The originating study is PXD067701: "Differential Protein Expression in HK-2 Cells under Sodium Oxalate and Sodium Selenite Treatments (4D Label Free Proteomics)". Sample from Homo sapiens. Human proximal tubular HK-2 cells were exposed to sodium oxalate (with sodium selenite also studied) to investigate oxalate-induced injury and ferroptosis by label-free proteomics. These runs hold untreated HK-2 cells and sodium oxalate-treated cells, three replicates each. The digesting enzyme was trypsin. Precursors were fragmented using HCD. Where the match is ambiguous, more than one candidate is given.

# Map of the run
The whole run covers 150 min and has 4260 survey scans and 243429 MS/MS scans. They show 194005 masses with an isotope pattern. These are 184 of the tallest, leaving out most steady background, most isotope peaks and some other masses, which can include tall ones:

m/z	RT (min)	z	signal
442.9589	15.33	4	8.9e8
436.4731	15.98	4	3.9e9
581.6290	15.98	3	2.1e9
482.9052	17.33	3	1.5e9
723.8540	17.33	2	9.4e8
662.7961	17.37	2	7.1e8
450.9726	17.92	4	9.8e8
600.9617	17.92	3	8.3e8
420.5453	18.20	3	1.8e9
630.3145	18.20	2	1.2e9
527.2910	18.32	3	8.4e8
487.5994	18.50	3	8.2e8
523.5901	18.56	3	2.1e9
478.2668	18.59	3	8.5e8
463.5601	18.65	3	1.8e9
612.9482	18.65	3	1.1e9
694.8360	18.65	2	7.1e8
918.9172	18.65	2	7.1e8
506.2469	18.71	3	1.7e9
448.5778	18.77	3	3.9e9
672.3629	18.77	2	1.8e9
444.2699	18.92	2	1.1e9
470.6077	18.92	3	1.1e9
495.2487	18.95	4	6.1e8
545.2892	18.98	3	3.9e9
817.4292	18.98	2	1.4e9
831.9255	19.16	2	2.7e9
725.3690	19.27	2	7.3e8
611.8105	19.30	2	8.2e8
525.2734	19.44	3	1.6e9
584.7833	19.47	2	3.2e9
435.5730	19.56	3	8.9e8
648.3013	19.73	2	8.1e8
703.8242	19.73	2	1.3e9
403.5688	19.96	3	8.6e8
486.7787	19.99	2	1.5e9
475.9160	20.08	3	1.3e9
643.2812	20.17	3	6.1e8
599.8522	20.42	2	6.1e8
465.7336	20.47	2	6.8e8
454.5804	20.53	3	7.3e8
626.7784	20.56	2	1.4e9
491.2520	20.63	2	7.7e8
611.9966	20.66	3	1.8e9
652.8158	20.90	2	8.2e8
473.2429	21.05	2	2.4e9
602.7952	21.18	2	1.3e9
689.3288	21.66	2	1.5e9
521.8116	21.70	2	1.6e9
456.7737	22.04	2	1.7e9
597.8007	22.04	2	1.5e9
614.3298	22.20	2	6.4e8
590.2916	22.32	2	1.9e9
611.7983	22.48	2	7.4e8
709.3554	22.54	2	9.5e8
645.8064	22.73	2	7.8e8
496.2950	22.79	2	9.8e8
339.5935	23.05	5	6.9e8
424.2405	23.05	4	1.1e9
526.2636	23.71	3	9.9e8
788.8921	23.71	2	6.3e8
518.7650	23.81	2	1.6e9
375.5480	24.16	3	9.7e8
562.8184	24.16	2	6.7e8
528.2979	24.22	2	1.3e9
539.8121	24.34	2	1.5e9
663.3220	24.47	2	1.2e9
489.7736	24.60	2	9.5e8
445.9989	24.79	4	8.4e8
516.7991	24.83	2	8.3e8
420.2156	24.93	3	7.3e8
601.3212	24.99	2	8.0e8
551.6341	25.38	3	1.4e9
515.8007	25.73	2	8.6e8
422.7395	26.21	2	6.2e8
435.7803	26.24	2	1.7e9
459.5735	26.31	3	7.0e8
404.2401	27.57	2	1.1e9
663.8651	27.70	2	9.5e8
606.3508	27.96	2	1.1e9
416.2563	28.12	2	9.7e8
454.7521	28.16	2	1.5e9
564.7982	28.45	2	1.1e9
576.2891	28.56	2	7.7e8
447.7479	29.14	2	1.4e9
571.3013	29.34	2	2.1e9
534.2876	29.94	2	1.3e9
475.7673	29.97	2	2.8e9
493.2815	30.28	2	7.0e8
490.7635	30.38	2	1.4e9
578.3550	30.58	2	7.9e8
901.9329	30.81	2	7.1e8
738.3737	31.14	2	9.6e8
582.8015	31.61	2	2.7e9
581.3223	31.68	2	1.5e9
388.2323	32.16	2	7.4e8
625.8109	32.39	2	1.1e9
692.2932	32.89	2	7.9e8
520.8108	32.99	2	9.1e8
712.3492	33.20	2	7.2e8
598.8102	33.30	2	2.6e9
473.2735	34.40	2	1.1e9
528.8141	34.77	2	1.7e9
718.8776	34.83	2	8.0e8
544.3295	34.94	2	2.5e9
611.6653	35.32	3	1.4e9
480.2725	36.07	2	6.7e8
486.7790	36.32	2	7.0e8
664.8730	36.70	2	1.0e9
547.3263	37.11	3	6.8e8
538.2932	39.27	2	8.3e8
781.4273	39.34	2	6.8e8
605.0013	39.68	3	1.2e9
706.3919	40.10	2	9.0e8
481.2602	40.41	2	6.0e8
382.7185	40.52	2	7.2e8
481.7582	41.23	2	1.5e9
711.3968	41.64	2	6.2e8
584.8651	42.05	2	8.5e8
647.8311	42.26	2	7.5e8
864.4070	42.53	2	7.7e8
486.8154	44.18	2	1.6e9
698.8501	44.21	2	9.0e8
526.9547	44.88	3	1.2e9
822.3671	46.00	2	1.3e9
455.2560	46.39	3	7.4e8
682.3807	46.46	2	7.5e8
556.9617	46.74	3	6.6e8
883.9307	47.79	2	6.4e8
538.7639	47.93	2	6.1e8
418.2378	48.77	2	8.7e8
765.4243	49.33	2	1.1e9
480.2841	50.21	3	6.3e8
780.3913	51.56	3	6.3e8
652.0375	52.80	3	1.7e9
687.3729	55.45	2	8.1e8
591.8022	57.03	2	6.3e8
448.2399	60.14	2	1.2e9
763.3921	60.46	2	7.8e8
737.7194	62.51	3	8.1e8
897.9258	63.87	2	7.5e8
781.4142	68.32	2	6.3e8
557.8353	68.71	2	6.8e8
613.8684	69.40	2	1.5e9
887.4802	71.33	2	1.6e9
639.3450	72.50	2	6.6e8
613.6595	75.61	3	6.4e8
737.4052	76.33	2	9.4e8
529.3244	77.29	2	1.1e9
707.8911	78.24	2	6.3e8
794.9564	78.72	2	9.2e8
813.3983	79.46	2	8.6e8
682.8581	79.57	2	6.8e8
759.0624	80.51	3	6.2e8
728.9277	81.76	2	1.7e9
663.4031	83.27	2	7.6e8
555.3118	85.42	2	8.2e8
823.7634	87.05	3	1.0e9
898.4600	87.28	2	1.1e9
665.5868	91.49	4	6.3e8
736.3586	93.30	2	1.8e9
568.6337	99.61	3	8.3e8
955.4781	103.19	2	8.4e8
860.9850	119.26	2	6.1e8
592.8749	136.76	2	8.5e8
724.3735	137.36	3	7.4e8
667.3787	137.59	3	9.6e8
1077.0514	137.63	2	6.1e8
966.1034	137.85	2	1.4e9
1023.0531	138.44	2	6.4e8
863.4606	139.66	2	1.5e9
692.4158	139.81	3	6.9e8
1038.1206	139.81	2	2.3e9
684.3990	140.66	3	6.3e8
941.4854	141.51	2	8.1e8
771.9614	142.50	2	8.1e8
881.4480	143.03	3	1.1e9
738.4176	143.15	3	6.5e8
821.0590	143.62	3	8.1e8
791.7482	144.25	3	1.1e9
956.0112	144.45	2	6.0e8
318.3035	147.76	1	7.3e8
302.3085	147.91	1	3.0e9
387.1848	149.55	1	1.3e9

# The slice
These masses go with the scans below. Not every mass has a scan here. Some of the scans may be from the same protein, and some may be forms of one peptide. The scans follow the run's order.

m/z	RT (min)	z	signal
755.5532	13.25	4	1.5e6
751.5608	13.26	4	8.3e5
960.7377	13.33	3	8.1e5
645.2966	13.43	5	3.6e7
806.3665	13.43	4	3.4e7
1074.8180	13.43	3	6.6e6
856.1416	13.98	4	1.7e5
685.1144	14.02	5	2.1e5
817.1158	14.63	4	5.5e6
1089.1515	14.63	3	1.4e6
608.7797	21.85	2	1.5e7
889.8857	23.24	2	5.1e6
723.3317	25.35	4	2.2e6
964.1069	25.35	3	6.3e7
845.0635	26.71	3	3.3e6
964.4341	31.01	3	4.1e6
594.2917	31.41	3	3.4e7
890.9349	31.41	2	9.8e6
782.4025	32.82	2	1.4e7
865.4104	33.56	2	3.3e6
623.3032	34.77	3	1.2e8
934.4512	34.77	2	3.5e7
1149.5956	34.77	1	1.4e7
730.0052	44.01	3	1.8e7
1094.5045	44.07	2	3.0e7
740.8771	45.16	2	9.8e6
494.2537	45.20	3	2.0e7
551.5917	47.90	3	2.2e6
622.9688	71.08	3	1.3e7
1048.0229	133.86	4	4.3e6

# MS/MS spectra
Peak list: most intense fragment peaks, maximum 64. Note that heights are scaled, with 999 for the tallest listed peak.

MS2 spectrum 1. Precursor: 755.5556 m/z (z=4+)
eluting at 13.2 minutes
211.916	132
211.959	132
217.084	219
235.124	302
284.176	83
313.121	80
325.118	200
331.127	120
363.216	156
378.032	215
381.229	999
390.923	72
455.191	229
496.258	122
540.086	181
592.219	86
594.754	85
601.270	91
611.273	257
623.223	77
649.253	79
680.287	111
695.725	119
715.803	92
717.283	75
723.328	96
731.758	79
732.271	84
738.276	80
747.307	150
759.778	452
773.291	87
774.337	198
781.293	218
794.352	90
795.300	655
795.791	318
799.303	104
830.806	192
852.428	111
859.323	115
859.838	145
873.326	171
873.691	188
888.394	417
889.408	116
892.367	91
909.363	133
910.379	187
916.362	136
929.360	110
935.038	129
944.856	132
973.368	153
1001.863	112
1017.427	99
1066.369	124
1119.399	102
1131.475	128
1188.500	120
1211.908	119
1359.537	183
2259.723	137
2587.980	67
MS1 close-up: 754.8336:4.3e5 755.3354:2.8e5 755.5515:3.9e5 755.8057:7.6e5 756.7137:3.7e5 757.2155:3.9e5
Putative IDs:
* TDNAGDQHGGGGGGGGGAGAAGGGGGGENYDDPHK plus a calcium ion in place of two protons (+37.947 Da), site not determined (90%)
Source protein: Heterogeneous nuclear ribonucleoprotein L (HNRNPL, P14866)
Annotation: 284.176 (y2), 381.229 (y3), 496.258 (y4), 611.273 (y5), 774.337 (y6), 888.394 (y7), 1017.427 (y8), 1131.475 (y10), 1188.500 (y11), 594.754 (y11^2), 1359.537 (y14), 680.287 (y14^2), 715.803 (y15^2), 873.326 (y31^3), 935.038 (y33^3), 217.084 (b2), 331.127 (b3), 695.725 (b17^2), 759.778 (b19^2), 795.300 (b20^2), 830.806 (b21^2), 859.323 (b22^2), 944.856 (b25^2), 973.368 (b26^2), 1001.863 (b27^2), 1066.369 (b28^2), 363.216 (y3-H2O), 892.367 (y21-NH3^2), 313.121 (b3-H2O)

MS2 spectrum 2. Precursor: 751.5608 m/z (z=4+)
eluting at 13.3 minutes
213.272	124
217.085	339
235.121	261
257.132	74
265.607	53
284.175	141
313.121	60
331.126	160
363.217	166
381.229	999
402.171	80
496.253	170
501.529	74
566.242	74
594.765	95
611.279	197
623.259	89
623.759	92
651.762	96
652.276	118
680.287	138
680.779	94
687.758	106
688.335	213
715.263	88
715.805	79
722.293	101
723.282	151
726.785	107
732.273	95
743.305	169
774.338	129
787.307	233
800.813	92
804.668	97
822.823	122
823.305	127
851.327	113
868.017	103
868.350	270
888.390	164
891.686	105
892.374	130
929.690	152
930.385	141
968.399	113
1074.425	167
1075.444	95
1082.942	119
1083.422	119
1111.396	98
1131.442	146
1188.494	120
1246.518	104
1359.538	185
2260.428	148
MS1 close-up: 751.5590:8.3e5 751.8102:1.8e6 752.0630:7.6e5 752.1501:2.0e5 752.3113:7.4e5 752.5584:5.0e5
Putative IDs: not identified

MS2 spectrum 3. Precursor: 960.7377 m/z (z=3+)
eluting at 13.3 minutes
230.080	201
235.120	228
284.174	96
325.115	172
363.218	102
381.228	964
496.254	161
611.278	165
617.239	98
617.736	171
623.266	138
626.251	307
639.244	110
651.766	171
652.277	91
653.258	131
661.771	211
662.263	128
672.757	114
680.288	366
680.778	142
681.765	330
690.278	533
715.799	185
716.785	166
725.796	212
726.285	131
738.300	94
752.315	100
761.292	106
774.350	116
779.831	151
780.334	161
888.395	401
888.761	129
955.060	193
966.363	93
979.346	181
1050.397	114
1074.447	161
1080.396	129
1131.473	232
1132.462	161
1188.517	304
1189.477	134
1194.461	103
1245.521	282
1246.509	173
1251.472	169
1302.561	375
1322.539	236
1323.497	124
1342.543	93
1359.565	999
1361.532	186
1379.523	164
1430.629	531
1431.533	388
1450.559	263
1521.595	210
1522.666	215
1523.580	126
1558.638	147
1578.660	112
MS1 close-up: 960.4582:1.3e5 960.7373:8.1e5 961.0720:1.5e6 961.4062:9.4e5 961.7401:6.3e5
Compared with scan 1, the neutral mass is about 139.00 Da lighter. The peaks in common include scan 1's y5, y6, y7, y10, y11, y14, y14^2 and y15^2. Shifted by that mass, divided by the ion's charge: that scan's b19^2 to 690.278 (b18^2 here), b20^2 to 725.796 (b19^2 here), b21^2 to 761.292 (b20^2 here).
Putative IDs:
* DNAGDQHGGGGGGGGGAGAAGGGGGGENYDDPHK (99%)
Source protein: Heterogeneous nuclear ribonucleoprotein L (HNRNPL, P14866)
Annotation: 284.174 (y2), 381.228 (y3), 496.254 (y4), 611.278 (y5), 774.350 (y6), 888.395 (y7), 1074.447 (y9), 1131.473 (y10), 1188.517 (y11), 1245.521 (y12), 623.266 (y12^2), 1302.561 (y13), 651.766 (y13^2), 1359.565 (y14), 680.288 (y14^2), 1430.629 (y15), 715.799 (y15^2), 1558.638 (y17), 779.831 (y17^2), 230.080 (b2), 966.363 (b11), 1080.396 (b13), 1194.461 (b15), 1251.472 (b16), 626.251 (b16^2), 1322.539 (b17), 661.771 (b17^2), 1379.523 (b18), 690.278 (b18^2), 1450.559 (b19), 725.796 (b19^2), 1521.595 (b20), 761.292 (b20^2), 1578.660 (b21), 363.218 (y3-H2O), 1342.543 (y14-NH3), 617.239 (b16-H2O^2), 617.736 (b16-NH3^2), 653.258 (b17-NH3^2), 1361.532 (b18-H2O), 681.765 (b18-NH3^2), 716.785 (b19-H2O^2), 752.315 (b20-H2O^2), 955.060 (p-NH3^3), 235.120 (int PH), 780.334 (y17^2 13C)

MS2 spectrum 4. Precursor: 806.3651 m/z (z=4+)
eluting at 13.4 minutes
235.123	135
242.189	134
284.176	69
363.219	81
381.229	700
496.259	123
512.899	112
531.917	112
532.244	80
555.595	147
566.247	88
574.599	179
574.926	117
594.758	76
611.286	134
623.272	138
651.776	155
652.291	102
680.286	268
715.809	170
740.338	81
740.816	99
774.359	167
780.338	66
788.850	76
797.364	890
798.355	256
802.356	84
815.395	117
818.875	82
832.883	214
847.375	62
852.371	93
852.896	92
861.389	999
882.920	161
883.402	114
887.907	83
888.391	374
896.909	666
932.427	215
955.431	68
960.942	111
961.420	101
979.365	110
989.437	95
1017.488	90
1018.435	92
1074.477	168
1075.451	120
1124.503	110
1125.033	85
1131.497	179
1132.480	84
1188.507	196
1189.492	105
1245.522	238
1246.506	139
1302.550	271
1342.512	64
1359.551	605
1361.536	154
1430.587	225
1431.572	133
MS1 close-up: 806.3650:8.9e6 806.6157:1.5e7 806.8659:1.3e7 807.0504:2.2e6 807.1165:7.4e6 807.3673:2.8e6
Compared with scan 3, the neutral mass is about 342.24 Da heavier. Shared peaks include that scan's y11, y12, y12^2, y13, y13^2, y14, y14^2 and y15^2. Shifted by that mass, divided by the ion's charge: scan 3's b16^2 to 797.364 (b19^2 here), b17^2 to 832.883 (b20^2 here), b18^2 to 861.389 (b21^2 here), b19^2 to 896.909 (b22^2 here), b20^2 to 932.427 (b23^2 here).
Putative IDs:
* LKTDNAGDQHGGGGGGGGGAGAAGGGGGGENYDDPHK (99%)
Source protein: Heterogeneous nuclear ribonucleoprotein L (HNRNPL, P14866)
Annotation: 284.176 (y2), 381.229 (y3), 496.259 (y4), 611.286 (y5), 774.359 (y6), 888.391 (y7), 1074.477 (y9), 1131.497 (y10), 566.247 (y10^2), 1188.507 (y11), 594.758 (y11^2), 1245.522 (y12), 623.272 (y12^2), 1302.550 (y13), 651.776 (y13^2), 1359.551 (y14), 680.286 (y14^2), 1430.587 (y15), 715.809 (y15^2), 242.189 (b2), 815.395 (b8), 740.338 (b17^2), 512.899 (b18^3), 797.364 (b19^2), 531.917 (b19^3), 832.883 (b20^2), 555.595 (b20^3), 861.389 (b21^2), 574.599 (b21^3), 896.909 (b22^2), 932.427 (b23^2), 960.942 (b24^2), 989.437 (b25^2), 363.219 (y3-H2O), 1342.512 (y14-NH3), 1431.572 (y34-H2O^2), 798.355 (b8-NH3), 532.244 (b10-NH3^2), 788.850 (b19-NH3^2), 852.371 (b21-H2O^2), 852.896 (b21-NH3^2), 887.907 (b22-H2O^2), 235.123 (int PH)

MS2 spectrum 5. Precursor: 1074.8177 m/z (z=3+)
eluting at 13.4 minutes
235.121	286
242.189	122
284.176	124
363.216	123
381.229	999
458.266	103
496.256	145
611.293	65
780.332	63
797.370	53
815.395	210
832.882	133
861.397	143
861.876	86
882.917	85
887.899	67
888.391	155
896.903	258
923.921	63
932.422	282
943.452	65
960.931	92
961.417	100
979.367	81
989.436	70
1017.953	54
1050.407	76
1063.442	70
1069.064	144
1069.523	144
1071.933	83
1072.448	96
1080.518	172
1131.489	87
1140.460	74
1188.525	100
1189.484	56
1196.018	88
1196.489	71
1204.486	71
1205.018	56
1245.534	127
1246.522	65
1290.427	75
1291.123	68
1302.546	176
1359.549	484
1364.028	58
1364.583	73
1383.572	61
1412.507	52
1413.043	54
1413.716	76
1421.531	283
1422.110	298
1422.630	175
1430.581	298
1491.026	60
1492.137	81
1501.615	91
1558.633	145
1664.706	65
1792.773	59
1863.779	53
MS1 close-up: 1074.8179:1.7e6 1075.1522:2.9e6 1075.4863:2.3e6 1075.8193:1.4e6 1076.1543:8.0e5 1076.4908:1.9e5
Same neutral mass as scan 4, at another charge and at about the same time. Shared peaks include that scan's y3, y4, y7, y10, y12, y13, y14 and y15.
Putative IDs:
* LKTDNAGDQHGGGGGGGGGAGAAGGGGGGENYDDPHK (99%)
Source protein: Heterogeneous nuclear ribonucleoprotein L (HNRNPL, P14866)
Annotation: 284.176 (y2), 381.229 (y3), 496.256 (y4), 888.391 (y7), 1131.489 (y10), 1245.534 (y12), 1302.546 (y13), 1359.549 (y14), 1430.581 (y15), 1501.615 (y16), 1558.633 (y17), 1071.933 (y27^2), 1140.460 (y28^2), 1204.486 (y29^2), 242.189 (b2), 458.266 (b4), 815.395 (b8), 943.452 (b9), 1080.518 (b10), 1422.630 (b16), 1664.706 (b20), 832.882 (b20^2), 861.397 (b21^2), 1792.773 (b22), 896.903 (b22^2), 932.422 (b23^2), 960.931 (b24^2), 989.436 (b25^2), 1017.953 (b26^2), 363.216 (y3-H2O), 1063.442 (y27-NH3^2), 797.370 (b8-H2O), 887.899 (b22-H2O^2), 923.921 (b23-NH3^2), 235.121 (int PH)

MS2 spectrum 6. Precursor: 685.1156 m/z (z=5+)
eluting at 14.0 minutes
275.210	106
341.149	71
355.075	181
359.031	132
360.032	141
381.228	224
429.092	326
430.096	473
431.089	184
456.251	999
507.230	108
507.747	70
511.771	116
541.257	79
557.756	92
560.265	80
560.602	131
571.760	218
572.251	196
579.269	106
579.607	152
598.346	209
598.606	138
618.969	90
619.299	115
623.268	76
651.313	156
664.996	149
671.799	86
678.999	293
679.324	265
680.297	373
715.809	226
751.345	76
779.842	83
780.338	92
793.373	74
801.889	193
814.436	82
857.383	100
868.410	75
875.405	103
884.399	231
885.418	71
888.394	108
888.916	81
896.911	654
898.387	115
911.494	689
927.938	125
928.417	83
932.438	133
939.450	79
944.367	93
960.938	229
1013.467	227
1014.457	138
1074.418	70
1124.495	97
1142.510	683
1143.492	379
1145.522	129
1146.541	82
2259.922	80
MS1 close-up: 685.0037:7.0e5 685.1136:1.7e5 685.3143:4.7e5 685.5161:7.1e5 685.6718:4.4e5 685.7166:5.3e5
Putative IDs: no confident match

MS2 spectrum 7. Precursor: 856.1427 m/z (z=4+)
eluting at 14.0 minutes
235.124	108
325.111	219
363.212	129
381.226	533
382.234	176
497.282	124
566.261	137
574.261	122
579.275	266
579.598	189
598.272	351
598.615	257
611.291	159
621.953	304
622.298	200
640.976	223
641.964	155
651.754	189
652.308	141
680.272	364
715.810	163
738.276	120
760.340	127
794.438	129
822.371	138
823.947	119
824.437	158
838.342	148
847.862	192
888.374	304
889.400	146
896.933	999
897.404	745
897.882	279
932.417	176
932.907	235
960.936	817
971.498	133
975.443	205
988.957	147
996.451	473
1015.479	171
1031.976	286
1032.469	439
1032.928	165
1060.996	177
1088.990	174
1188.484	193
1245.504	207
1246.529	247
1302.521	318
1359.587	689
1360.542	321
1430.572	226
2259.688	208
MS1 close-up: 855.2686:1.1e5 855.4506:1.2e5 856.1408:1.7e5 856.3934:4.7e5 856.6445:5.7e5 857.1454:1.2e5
Putative IDs: unknown

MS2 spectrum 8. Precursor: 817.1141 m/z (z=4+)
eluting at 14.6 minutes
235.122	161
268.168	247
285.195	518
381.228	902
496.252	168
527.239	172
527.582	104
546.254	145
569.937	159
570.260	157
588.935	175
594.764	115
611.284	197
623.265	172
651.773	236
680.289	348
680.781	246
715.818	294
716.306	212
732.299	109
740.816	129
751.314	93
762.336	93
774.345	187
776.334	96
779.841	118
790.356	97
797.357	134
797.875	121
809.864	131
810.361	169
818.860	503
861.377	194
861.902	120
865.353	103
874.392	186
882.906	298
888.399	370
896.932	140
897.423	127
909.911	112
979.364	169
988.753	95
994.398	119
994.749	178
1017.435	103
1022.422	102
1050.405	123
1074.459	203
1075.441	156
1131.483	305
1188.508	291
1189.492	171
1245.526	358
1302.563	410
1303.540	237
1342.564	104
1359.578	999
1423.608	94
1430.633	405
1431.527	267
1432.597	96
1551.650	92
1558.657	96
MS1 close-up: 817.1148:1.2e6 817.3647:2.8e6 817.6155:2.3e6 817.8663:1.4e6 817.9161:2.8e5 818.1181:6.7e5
Against scan 4, this peptide measures about 43.00 Da heavier. Shared peaks include that scan's y11^2, y12, y12^2, y13, y13^2, y14, y14^2 and y15^2. Moved by the same mass, divided by the ion's charge: that scan's b18^3 to 527.239, b19^2 to 818.860, b19^3 to 546.254, b21^2 to 882.906, b21^3 to 588.935.
Putative IDs:
* LK(carb)TDNAGDQHGGGGGGGGGAGAAGGGGGGENYDDPHK (85%)
Source protein: Heterogeneous nuclear ribonucleoprotein L (HNRNPL, P14866)
Annotation: 381.228 (y3), 496.252 (y4), 611.284 (y5), 774.345 (y6), 888.399 (y7), 1017.435 (y8), 1074.459 (y9), 1131.483 (y10), 1188.508 (y11), 594.764 (y11^2), 1245.526 (y12), 623.265 (y12^2), 1302.563 (y13), 651.773 (y13^2), 1359.578 (y14), 680.289 (y14^2), 1430.633 (y15), 715.818 (y15^2), 751.314 (y16^2), 1558.657 (y17), 779.841 (y17^2), 994.398 (y35^3), 285.195 (b2), 790.356 (b18^2), 527.239 (b18^3), 818.860 (b19^2), 546.254 (b19^3), 882.906 (b21^2), 588.935 (b21^3), 1189.492 (b30^2), 994.749 (b35^3), 1342.564 (y14-NH3), 268.168 (b2-NH3), 809.864 (b19-H2O^2), 810.361 (b19-NH3^2), 874.392 (b21-NH3^2), 909.911 (b22-NH3^2), 1551.650 (b36-NH3^2), 235.122 (int PH)

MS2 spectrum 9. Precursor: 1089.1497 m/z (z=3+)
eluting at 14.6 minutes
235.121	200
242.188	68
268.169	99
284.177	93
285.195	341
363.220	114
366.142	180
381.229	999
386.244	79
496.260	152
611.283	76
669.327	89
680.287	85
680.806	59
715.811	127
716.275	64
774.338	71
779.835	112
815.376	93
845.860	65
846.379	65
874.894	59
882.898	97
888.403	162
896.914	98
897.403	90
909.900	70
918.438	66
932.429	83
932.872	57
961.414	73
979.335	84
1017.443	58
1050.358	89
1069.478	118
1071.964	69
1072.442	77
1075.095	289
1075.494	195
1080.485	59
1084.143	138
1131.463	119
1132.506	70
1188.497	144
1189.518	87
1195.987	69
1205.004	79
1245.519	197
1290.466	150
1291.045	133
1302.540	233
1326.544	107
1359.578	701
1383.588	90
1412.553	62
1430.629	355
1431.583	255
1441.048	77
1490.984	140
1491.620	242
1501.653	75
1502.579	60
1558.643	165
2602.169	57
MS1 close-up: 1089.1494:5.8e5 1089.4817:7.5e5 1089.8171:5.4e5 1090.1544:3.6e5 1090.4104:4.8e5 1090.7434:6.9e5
Same neutral mass as scan 8, in a different charge state and at about the same time. The peaks in common include that scan's y12, y13, y14, y14^2, y15, y15^2, y17 and y17^2.
Putative IDs:
* LK(carb)TDNAGDQHGGGGGGGGGAGAAGGGGGGENYDDPHK (90%)
Source protein: Heterogeneous nuclear ribonucleoprotein L (HNRNPL, P14866)
Annotation: 284.177 (y2), 381.229 (y3), 496.260 (y4), 611.283 (y5), 774.338 (y6), 888.403 (y7), 1017.443 (y8), 1131.463 (y10), 1188.497 (y11), 1245.519 (y12), 1302.540 (y13), 1359.578 (y14), 680.287 (y14^2), 1430.629 (y15), 715.811 (y15^2), 1501.653 (y16), 1558.643 (y17), 779.835 (y17^2), 1071.964 (y27^2), 285.195 (b2), 386.244 (b3), 882.898 (b21^2), 1189.518 (b30^2), 1491.620 (b35^2), 363.220 (y3-H2O), 1195.987 (y29-NH3^2), 1431.583 (y34-H2O^2), 268.169 (b2-NH3), 669.327 (b6-NH3), 845.860 (b20-NH3^2), 909.900 (b22-NH3^2), 235.121 (int PH)

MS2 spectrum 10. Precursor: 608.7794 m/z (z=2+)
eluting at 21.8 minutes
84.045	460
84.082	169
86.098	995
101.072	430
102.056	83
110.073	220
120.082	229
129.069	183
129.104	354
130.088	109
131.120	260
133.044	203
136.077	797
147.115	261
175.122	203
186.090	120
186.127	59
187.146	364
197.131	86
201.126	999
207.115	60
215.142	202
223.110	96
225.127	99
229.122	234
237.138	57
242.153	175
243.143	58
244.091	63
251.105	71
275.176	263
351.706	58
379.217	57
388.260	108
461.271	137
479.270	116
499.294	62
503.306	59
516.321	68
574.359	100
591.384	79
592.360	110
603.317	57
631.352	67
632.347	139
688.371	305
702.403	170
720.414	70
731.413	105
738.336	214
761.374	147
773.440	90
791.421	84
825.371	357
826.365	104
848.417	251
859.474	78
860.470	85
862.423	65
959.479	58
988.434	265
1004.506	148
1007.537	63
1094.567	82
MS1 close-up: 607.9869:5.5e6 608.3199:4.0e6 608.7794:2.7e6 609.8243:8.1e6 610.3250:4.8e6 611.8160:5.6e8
Putative IDs:
* DIYSGC(cam)C(cam)TLK (80%)
Source protein: Heterogeneous nuclear ribonucleoprotein L (HNRNPL, P14866), if the peptide is right
Annotation: 147.115 (y1), 738.336 (y6), 825.371 (y7), 988.434 (y8), 229.122 (b2), 129.104 (y1-H2O), 130.088 (y1-NH3), 201.126 (a2), 84.082 (K-NH3 immonium), 86.098 (L/I immonium), 133.044 (C(cam) immonium), 136.077 (Y immonium)

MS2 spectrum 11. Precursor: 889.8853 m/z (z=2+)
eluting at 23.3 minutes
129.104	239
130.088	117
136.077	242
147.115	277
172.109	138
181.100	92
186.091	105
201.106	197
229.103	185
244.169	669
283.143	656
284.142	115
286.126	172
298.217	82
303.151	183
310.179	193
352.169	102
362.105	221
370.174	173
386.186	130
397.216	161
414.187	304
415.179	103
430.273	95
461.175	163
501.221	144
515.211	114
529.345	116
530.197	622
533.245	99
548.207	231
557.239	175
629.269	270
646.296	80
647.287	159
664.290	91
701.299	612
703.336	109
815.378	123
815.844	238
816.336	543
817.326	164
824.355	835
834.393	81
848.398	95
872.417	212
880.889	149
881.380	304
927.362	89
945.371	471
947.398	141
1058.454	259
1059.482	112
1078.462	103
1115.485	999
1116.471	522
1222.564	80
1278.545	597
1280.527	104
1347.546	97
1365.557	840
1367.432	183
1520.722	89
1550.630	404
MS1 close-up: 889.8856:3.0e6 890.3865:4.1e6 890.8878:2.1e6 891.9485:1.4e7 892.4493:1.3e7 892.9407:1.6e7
Putative IDs:
* MPGQSYGLEDGSC(cam)SYK (99%)
Source protein: Heterogeneous nuclear ribonucleoprotein L (HNRNPL, P14866)
Annotation: 147.115 (y1), 310.179 (y2), 397.216 (y3), 557.239 (y4), 701.299 (y6), 816.336 (y7), 945.371 (y8), 1058.454 (y9), 1115.485 (y10), 1278.545 (y11), 1365.557 (y12), 1550.630 (y14), 824.355 (y15^2), 229.103 (b2), 286.126 (b3), 414.187 (b4), 501.221 (b5), 664.290 (b6), 834.393 (b8), 1078.462 (b10), 129.104 (y1-H2O), 130.088 (y1-NH3), 927.362 (y8-H2O), 1347.546 (y12-H2O), 815.844 (y15-NH3^2), 201.106 (a2), 880.889 (p-H2O^2), 881.380 (p-NH3^2), 283.143 (int PGQ), 370.174 (int PGQS), 533.245 (int PGQSY), 136.077 (Y immonium)

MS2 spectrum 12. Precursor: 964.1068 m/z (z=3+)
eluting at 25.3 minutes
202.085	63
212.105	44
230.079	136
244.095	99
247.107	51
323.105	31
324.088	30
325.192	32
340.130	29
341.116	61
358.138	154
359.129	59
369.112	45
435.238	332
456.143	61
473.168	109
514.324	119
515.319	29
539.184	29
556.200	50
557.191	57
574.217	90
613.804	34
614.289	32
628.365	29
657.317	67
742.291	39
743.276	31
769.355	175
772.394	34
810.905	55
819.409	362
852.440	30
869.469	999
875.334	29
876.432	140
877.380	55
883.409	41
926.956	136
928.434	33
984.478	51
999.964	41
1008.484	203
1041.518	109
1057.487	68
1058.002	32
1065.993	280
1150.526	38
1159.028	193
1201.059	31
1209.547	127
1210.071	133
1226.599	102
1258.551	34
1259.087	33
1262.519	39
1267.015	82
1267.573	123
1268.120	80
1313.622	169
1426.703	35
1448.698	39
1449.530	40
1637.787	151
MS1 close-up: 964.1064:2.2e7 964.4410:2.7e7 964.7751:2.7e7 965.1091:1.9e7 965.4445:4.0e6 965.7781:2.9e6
Putative IDs:
* NDQDTWDYTNPNLSGQGDPGSNPNKR (99%)
Source protein: Heterogeneous nuclear ribonucleoprotein L (HNRNPL, P14866)
Annotation: 514.324 (y4), 628.365 (y5), 772.394 (y7), 869.469 (y8), 435.238 (y8^2), 984.478 (y9), 1041.518 (y10), 1226.599 (y12), 613.804 (y12^2), 1313.622 (y13), 657.317 (y13^2), 1426.703 (y14), 1637.787 (y16), 819.409 (y16^2), 876.432 (y17^2), 926.956 (y18^2), 1008.484 (y19^2), 1065.993 (y20^2), 1159.028 (y21^2), 1209.547 (y22^2), 230.079 (b2), 358.138 (b3), 473.168 (b4), 574.217 (b5), 875.334 (b7), 852.440 (y8-NH3), 810.905 (y16-NH3^2), 999.964 (y19-NH3^2), 1057.487 (y20-NH3^2), 1150.526 (y21-NH3^2), 1201.059 (y22-NH3^2), 1258.551 (y23-NH3^2), 340.130 (b3-H2O), 341.116 (b3-NH3), 456.143 (b4-NH3), 556.200 (b5-H2O), 557.191 (b5-NH3), 742.291 (b6-H2O), 743.276 (b6-NH3), 202.085 (a2), 212.105 (int NP), 244.095 (int DQ), 325.192 (int PNL)

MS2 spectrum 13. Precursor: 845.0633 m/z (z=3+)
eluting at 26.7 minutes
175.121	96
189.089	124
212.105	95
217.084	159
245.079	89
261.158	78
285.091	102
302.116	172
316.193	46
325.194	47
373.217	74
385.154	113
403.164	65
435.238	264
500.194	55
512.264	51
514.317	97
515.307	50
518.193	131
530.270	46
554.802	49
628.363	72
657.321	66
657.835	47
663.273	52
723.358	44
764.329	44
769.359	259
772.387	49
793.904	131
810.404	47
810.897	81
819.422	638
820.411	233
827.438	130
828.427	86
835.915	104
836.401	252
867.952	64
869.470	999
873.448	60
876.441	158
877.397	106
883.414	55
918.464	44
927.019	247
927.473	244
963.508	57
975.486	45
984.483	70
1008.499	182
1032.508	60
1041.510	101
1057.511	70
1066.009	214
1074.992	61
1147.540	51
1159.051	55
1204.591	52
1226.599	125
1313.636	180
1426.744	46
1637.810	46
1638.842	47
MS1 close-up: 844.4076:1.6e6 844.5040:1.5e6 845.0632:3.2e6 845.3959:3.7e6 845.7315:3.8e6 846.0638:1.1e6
Compared with scan 12, the neutral mass is about 357.13 Da lighter. Shared peaks include scan 12's y13, y13^2, y16, y16^2, y17^2, y19^2, y20^2 and y21^2. Moved by the same mass: that scan's b5 to 217.084 (b2 here), b7 to 518.193 (b4 here).
Putative IDs:
* DTWDYTNPNLSGQGDPGSNPNKR (99%)
Source protein: Heterogeneous nuclear ribonucleoprotein L (HNRNPL, P14866)
Annotation: 175.121 (y1), 514.317 (y4), 628.363 (y5), 869.470 (y8), 435.238 (y8^2), 984.483 (y9), 1041.510 (y10), 1226.599 (y12), 1313.636 (y13), 657.321 (y13^2), 1426.744 (y14), 1637.810 (y16), 819.422 (y16^2), 876.441 (y17^2), 1008.499 (y19^2), 1066.009 (y20^2), 1159.051 (y21^2), 217.084 (b2), 403.164 (b3), 518.193 (b4), 512.264 (y10-H2O^2), 810.404 (y16-H2O^2), 810.897 (y16-NH3^2), 918.464 (y18-NH3^2), 1057.511 (y20-NH3^2), 385.154 (b3-H2O), 189.089 (a2), 212.105 (int NP), 302.116 (int WD)

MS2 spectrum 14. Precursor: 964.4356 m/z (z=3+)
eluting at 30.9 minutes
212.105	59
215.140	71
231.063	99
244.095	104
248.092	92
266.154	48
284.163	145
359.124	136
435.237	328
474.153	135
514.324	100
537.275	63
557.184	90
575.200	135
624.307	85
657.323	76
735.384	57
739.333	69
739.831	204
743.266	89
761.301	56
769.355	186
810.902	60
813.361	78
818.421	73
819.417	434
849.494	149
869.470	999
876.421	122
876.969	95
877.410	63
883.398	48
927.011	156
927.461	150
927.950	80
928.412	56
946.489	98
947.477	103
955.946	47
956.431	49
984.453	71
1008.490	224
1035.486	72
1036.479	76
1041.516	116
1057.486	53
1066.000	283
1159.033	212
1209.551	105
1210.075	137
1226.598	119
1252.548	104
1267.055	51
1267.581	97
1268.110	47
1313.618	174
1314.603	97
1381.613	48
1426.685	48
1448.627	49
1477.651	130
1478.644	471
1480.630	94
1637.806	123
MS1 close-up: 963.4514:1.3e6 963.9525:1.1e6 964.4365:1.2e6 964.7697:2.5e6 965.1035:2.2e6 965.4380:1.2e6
Against scan 12, the neutral mass is about 0.99 Da heavier. Recurring here: scan 12's y14, y16, y16^2, y17^2, y19^2, y20^2, y21^2 and y22^2. Shifted by that mass: that scan's b2 to 231.063, b3 to 359.124, b4 to 474.153, b5 to 575.200.
Putative IDs:
* N(deam)DQDTWDYTNPNLSGQGDPGSNPNKR (98%)
Source protein: Heterogeneous nuclear ribonucleoprotein L (HNRNPL, P14866)
Annotation: 514.324 (y4), 869.470 (y8), 435.237 (y8^2), 1041.516 (y10), 1226.598 (y12), 1313.618 (y13), 657.323 (y13^2), 1426.685 (y14), 1637.806 (y16), 819.417 (y16^2), 876.421 (y17^2), 1008.490 (y19^2), 1066.000 (y20^2), 1159.033 (y21^2), 1209.551 (y22^2), 1267.055 (y23^2), 231.063 (b2), 359.124 (b3), 474.153 (b4), 575.200 (b5), 810.902 (y16-NH3^2), 1057.486 (y20-NH3^2), 557.184 (b5-H2O), 743.266 (b6-H2O), 212.105 (int NP), 244.095 (int DQ)

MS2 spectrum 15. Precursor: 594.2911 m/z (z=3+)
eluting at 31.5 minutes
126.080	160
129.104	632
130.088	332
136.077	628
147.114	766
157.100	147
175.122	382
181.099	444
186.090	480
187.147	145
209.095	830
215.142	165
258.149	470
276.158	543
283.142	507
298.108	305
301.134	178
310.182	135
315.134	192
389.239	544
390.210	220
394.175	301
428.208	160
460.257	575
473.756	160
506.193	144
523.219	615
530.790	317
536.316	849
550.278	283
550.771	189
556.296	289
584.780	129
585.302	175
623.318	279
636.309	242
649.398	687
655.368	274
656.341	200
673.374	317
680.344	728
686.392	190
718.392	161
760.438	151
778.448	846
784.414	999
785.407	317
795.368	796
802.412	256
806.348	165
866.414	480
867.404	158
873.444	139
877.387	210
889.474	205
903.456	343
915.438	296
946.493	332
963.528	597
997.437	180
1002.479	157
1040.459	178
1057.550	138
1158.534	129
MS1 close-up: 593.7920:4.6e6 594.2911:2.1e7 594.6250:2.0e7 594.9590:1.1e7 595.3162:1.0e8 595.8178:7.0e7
Putative IDs:
* KPGAAMVEMADGYAVDR (99%)
Source protein: Heterogeneous nuclear ribonucleoprotein L (HNRNPL, P14866)
Annotation: 175.122 (y1), 460.257 (y4), 623.318 (y5), 680.344 (y6), 795.368 (y7), 866.414 (y8), 997.437 (y9), 556.296 (b6), 655.368 (b7), 784.414 (b8), 915.438 (b9), 1158.534 (b12), 136.077 (Y immonium)

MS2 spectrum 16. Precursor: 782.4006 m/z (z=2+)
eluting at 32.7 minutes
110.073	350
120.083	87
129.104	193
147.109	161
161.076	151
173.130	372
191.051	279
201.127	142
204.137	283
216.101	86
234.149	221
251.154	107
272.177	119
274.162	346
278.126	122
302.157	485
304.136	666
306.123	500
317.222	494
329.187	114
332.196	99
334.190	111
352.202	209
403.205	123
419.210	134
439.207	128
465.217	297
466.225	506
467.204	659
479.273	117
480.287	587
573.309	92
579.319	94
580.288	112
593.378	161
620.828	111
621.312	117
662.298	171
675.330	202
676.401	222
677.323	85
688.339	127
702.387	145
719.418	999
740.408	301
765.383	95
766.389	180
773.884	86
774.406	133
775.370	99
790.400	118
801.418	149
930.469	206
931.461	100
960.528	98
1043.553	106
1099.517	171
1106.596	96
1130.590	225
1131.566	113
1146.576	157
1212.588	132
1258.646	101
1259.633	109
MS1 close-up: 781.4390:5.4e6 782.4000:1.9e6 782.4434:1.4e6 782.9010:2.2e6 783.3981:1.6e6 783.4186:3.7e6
Putative IDs:
* ITHLNNNFMFGQK (80%)
Source protein: Heterogeneous nuclear ribonucleoprotein L (HNRNPL, P14866), if the peptide is right
Annotation: 332.196 (y3), 479.273 (y4), 1099.517 (y9), 1212.588 (y10), 675.330 (y11^2), 352.202 (b3), 579.319 (b5), 129.104 (y1-H2O), 334.190 (b3-H2O), 790.400 (b7-NH3), 773.884 (p-NH3^2), 110.073 (H immonium), 120.083 (F immonium)

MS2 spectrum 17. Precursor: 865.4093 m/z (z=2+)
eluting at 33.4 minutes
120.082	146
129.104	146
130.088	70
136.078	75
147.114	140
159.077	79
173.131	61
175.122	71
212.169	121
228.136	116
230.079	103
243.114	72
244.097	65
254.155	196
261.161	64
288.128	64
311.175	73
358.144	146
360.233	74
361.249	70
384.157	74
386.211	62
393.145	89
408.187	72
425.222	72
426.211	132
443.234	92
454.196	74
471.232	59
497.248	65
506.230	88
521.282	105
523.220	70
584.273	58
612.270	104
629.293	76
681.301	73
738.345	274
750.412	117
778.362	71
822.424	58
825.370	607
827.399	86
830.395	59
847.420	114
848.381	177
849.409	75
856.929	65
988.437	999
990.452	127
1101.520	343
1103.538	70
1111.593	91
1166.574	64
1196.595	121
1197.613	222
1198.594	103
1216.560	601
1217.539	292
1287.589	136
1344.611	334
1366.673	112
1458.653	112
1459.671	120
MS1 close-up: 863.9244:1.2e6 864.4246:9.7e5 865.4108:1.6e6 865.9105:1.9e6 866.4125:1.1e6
Putative IDs:
* ASLNGADIYSGC(cam)C(cam)TLK (99%)
Source protein: Heterogeneous nuclear ribonucleoprotein L (HNRNPL, P14866)
Annotation: 147.114 (y1), 361.249 (y3), 521.282 (y4), 738.345 (y6), 825.370 (y7), 988.437 (y8), 1101.520 (y9), 1216.560 (y10), 1287.589 (y11), 1344.611 (y12), 1458.653 (y13), 159.077 (b2), 386.211 (b4), 443.234 (b5), 629.293 (b7), 129.104 (y1-H2O), 130.088 (y1-NH3), 254.155 (b3-H2O), 425.222 (b5-H2O), 497.248 (b6-NH3), 612.270 (b7-NH3), 228.136 (int LN), 243.114 (int NGA), 244.097 (int GAD), 136.078 (Y immonium)

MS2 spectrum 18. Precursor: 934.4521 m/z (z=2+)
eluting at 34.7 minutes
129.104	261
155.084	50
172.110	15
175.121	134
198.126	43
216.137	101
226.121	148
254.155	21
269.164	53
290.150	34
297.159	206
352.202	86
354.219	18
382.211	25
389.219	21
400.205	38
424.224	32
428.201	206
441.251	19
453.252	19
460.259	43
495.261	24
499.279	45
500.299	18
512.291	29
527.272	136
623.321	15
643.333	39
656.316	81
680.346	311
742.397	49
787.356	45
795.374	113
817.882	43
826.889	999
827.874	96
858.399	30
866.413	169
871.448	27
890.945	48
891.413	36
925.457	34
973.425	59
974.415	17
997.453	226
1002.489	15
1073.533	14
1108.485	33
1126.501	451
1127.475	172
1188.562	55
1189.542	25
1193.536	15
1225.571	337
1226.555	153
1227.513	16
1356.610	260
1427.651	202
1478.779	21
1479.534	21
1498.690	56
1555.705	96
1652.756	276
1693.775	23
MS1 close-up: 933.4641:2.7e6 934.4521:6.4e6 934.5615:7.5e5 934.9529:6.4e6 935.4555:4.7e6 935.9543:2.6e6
Relative to scan 15, this peptide measures about 87.04 Da heavier. The peaks in common include that scan's y1, y4, y5, y6, y7, y8 and y9. Shifted by that mass: scan 15's b6 to 643.333 (b7 here), b7 to 742.397 (b8 here), b8 to 871.448 (b9 here), b9 to 1002.489 (b10 here).
Putative IDs:
* SKPGAAMVEMADGYAVDR (99%)
Source protein: Heterogeneous nuclear ribonucleoprotein L (HNRNPL, P14866)
Annotation: 175.121 (y1), 290.150 (y2), 389.219 (y3), 460.259 (y4), 623.321 (y5), 680.346 (y6), 795.374 (y7), 866.413 (y8), 997.453 (y9), 1126.501 (y10), 1225.571 (y11), 1356.610 (y12), 1427.651 (y13), 1498.690 (y14), 1555.705 (y15), 1652.756 (y16), 826.889 (y16^2), 216.137 (b2), 441.251 (b5), 512.291 (b6), 643.333 (b7), 742.397 (b8), 871.448 (b9), 1002.489 (b10), 1073.533 (b11), 1188.562 (b12), 1693.775 (b17), 1108.485 (y10-H2O), 817.882 (y16-H2O^2), 198.126 (b2-H2O), 352.202 (b4-H2O), 424.224 (b5-NH3), 495.261 (b6-NH3), 155.084 (int PG), 226.121 (int PGA), 297.159 (int PGAA), 354.219 (int KPGA), 428.201 (int PGAAM), 527.272 (int PGAAMV)

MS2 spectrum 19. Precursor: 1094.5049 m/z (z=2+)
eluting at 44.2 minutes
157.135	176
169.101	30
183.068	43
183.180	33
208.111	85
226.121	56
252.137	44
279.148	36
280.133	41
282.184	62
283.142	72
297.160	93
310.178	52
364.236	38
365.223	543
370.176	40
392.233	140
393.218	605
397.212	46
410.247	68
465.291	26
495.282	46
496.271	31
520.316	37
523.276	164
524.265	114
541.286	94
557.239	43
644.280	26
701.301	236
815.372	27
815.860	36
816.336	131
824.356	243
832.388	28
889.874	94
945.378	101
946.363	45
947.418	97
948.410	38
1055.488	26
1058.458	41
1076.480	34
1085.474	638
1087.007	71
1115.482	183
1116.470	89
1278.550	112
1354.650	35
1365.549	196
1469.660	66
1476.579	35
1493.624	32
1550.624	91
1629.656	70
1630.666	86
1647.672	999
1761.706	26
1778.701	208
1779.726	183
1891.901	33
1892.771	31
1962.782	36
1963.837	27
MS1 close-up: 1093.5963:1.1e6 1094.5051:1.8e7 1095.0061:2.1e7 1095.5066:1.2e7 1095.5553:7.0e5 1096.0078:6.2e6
Against scan 11, this peptide measures about 409.24 Da heavier. Shared peaks include scan 11's y7, y8, y9, y10, y11, y12, y14 and y15^2.
Putative IDs:
* QPAIMPGQSYGLEDGSC(cam)SYK (99%)
Source protein: Heterogeneous nuclear ribonucleoprotein L (HNRNPL, P14866)
Annotation: 310.178 (y2), 397.212 (y3), 557.239 (y4), 644.280 (y5), 701.301 (y6), 816.336 (y7), 945.378 (y8), 1058.458 (y9), 1115.482 (y10), 1278.550 (y11), 1365.549 (y12), 1493.624 (y13), 1550.624 (y14), 1647.672 (y15), 824.356 (y15^2), 1778.701 (y16), 889.874 (y16^2), 226.121 (b2), 297.160 (b3), 410.247 (b4), 541.286 (b5), 1476.579 (y13-NH3), 1629.656 (y15-H2O), 1630.666 (y15-NH3), 815.860 (y15-NH3^2), 1761.706 (y16-NH3), 208.111 (b2-H2O), 279.148 (b3-H2O), 280.133 (b3-NH3), 392.233 (b4-H2O), 393.218 (b4-NH3), 523.276 (b5-H2O), 524.265 (b5-NH3), 1055.488 (b10-H2O), 1354.650 (b13-H2O), 1469.660 (b14-H2O), 1085.474 (p-H2O^2), 169.101 (int PA), 282.184 (int PAI), 283.142 (int PGQ), 370.176 (int PGQS)

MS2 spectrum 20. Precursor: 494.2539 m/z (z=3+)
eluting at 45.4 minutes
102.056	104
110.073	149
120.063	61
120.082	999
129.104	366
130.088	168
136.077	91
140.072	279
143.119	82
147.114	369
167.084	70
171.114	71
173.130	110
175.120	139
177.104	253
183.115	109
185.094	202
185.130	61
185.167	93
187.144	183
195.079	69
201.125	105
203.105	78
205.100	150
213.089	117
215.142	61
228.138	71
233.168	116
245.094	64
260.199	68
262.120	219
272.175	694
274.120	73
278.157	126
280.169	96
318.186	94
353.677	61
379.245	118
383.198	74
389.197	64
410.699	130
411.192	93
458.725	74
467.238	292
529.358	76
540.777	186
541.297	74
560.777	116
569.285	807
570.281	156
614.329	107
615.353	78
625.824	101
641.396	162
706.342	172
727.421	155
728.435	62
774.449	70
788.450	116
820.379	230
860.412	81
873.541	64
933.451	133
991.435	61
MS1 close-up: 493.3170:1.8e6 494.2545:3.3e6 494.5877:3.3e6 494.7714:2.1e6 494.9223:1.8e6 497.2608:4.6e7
Putative IDs:
* ETLGFLNHYQMK (99%)
Source protein: Heterogeneous nuclear ribonucleoprotein L (HNRNPL, P14866)
Annotation: 147.114 (y1), 278.157 (y2), 569.285 (y4), 706.342 (y5), 353.677 (y5^2), 820.379 (y6), 410.699 (y6^2), 933.451 (y7), 467.238 (y7^2), 540.777 (y8^2), 625.824 (y10^2), 129.104 (y1-H2O), 130.088 (y1-NH3), 389.197 (y3-NH3), 458.725 (y7-NH3^2), 560.777 (y9-NH3^2), 213.089 (b2-H2O), 383.198 (b4-H2O), 102.056 (a1), 203.105 (a2), 143.119 (int LG-CO), 171.114 (int LG), 177.104 (int GF-CO), 187.144 (int TL-CO), 205.100 (int GF), 215.142 (int TL), 228.138 (int LN), 318.186 (int LGF), 110.073 (H immonium), 120.082 (F immonium), 136.077 (Y immonium)

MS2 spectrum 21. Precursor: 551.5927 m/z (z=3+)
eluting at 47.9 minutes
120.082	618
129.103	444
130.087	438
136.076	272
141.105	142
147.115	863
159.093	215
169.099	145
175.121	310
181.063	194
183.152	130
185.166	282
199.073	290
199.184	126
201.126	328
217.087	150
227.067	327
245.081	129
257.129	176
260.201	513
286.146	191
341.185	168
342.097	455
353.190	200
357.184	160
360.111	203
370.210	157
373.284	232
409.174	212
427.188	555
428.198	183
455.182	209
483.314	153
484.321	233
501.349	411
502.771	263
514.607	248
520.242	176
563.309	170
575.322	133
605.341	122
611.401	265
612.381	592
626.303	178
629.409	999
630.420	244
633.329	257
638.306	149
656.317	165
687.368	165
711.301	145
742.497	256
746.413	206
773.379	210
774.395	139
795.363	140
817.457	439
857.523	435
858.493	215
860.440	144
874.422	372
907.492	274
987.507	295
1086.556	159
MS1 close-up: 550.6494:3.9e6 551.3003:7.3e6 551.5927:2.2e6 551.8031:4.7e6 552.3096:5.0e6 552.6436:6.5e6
Putative IDs:
* PGAAMVEMADGYAVDR (35%)
Source protein: Heterogeneous nuclear ribonucleoprotein L (HNRNPL, P14866), if the peptide is right
Annotation: 175.121 (y1), 795.363 (y7), 428.198 (b5), 656.317 (b7), 638.306 (b7-H2O), 136.076 (Y immonium)

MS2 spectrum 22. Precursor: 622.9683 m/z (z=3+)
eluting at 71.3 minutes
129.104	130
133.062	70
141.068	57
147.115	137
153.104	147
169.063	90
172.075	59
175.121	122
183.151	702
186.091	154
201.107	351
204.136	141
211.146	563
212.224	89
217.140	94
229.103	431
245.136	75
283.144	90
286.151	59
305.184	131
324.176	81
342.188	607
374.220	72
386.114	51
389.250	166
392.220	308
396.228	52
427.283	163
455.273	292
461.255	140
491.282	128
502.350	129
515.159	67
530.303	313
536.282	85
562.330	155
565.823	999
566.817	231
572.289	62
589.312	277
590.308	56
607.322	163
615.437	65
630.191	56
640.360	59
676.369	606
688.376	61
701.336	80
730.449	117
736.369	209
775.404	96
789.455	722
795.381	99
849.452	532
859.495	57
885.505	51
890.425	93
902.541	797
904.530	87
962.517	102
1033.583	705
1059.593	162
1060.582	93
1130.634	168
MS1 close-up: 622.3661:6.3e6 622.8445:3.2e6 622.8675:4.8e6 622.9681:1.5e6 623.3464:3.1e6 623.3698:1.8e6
Putative IDs:
* N(deam)GVQAMVEFDSVQSAQR (70%)
* NGVQ(deam)AMVEFDSVQSAQR (5%)
Source protein: Heterogeneous nuclear ribonucleoprotein L (HNRNPL, P14866), if the peptide is right
Annotation, taking the likeliest candidate: 175.121 (y1), 374.220 (y3), 461.255 (y4), 589.312 (y5), 688.376 (y6), 775.404 (y7), 890.425 (y8), 701.336 (b7), 286.151 (y2-NH3), 572.289 (y5-NH3)

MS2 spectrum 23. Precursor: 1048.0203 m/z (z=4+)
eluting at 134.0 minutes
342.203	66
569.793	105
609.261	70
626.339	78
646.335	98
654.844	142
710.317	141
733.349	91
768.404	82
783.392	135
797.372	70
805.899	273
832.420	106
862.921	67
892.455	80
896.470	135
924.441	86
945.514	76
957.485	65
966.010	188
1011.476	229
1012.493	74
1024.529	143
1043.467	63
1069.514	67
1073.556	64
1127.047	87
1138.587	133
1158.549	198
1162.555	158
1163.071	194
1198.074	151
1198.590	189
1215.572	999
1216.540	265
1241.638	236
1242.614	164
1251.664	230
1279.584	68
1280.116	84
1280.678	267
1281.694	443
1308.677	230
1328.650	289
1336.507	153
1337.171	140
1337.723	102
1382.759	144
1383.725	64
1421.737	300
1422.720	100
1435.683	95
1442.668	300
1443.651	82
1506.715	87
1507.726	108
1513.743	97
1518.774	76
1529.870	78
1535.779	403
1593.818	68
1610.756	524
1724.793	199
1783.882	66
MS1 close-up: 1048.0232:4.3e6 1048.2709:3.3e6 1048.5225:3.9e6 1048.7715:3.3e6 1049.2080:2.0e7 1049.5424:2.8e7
Putative IDs:
* LVEFEDVLGAC(cam)NAVNYAADNQIYIAGHPAFVNYSTSQK (90%)
Source protein: Heterogeneous nuclear ribonucleoprotein L (HNRNPL, P14866)
Annotation: 1241.638 (y11), 1435.683 (y13), 1506.715 (y14), 1127.047 (y20^2), 1162.555 (y21^2), 1198.074 (y22^2), 924.441 (y25^3), 342.203 (b3), 733.349 (b6), 832.420 (b7), 1073.556 (b10), 1215.572 (b11-H2O), 1507.726 (y14 13C)

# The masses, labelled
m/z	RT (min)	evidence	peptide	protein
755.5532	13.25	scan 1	TDNAGDQHGGGGGGGGGAGAAGGGGGGENYDDPHK with a calcium ion in place of two protons (+37.947 Da); the site is not settled	HNRNPL
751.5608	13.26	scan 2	unassigned	-
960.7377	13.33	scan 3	DNAGDQHGGGGGGGGGAGAAGGGGGGENYDDPHK	HNRNPL
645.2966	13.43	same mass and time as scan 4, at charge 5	LKTDNAGDQHGGGGGGGGGAGAAGGGGGGENYDDPHK	HNRNPL
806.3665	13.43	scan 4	LKTDNAGDQHGGGGGGGGGAGAAGGGGGGENYDDPHK	HNRNPL
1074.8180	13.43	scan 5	LKTDNAGDQHGGGGGGGGGAGAAGGGGGGENYDDPHK	HNRNPL
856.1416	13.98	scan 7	unassigned	-
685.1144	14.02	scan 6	unassigned	-
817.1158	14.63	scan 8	LK(carb)TDNAGDQHGGGGGGGGGAGAAGGGGGGENYDDPHK	HNRNPL
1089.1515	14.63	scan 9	LK(carb)TDNAGDQHGGGGGGGGGAGAAGGGGGGENYDDPHK	HNRNPL
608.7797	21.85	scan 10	DIYSGC(cam)C(cam)TLK (uncertain)	HNRNPL, if the peptide is right
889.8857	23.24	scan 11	MPGQSYGLEDGSC(cam)SYK	HNRNPL
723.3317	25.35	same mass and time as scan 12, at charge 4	NDQDTWDYTNPNLSGQGDPGSNPNKR	HNRNPL
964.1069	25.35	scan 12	NDQDTWDYTNPNLSGQGDPGSNPNKR	HNRNPL
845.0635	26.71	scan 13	DTWDYTNPNLSGQGDPGSNPNKR	HNRNPL
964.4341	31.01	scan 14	N(deam)DQDTWDYTNPNLSGQGDPGSNPNKR	HNRNPL
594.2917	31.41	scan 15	KPGAAMVEMADGYAVDR	HNRNPL
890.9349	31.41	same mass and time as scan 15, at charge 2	KPGAAMVEMADGYAVDR	HNRNPL
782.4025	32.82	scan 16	ITHLNNNFMFGQK (uncertain)	HNRNPL, if the peptide is right
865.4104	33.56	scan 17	ASLNGADIYSGC(cam)C(cam)TLK	HNRNPL
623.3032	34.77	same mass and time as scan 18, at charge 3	SKPGAAMVEMADGYAVDR	HNRNPL
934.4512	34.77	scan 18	SKPGAAMVEMADGYAVDR	HNRNPL
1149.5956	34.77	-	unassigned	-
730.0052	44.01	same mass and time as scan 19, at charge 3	QPAIMPGQSYGLEDGSC(cam)SYK	HNRNPL
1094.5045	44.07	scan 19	QPAIMPGQSYGLEDGSC(cam)SYK	HNRNPL
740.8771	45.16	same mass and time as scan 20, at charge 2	ETLGFLNHYQMK	HNRNPL
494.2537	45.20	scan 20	ETLGFLNHYQMK	HNRNPL
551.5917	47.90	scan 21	PGAAMVEMADGYAVDR (only a guess)	HNRNPL, if the peptide is right
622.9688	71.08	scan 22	N(deam)GVQAMVEFDSVQSAQR (uncertain)	HNRNPL, if the peptide is right
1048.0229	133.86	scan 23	LVEFEDVLGAC(cam)NAVNYAADNQIYIAGHPAFVNYSTSQK	HNRNPL

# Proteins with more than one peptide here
- Scans 1, 3, 4, 5, 8, 9, 11, 12, 13, 14, 15, 17, 18, 19, 20 and 23: 12 peptides of Heterogeneous nuclear ribonucleoprotein L (HNRNPL, P14866). These scans cover residues 61-97, 141-178, 249-264, 278-303, 417-434, 456-475 and 557-568 of its 589 residues. Scans 10, 16, 21 and 22 may belong here too.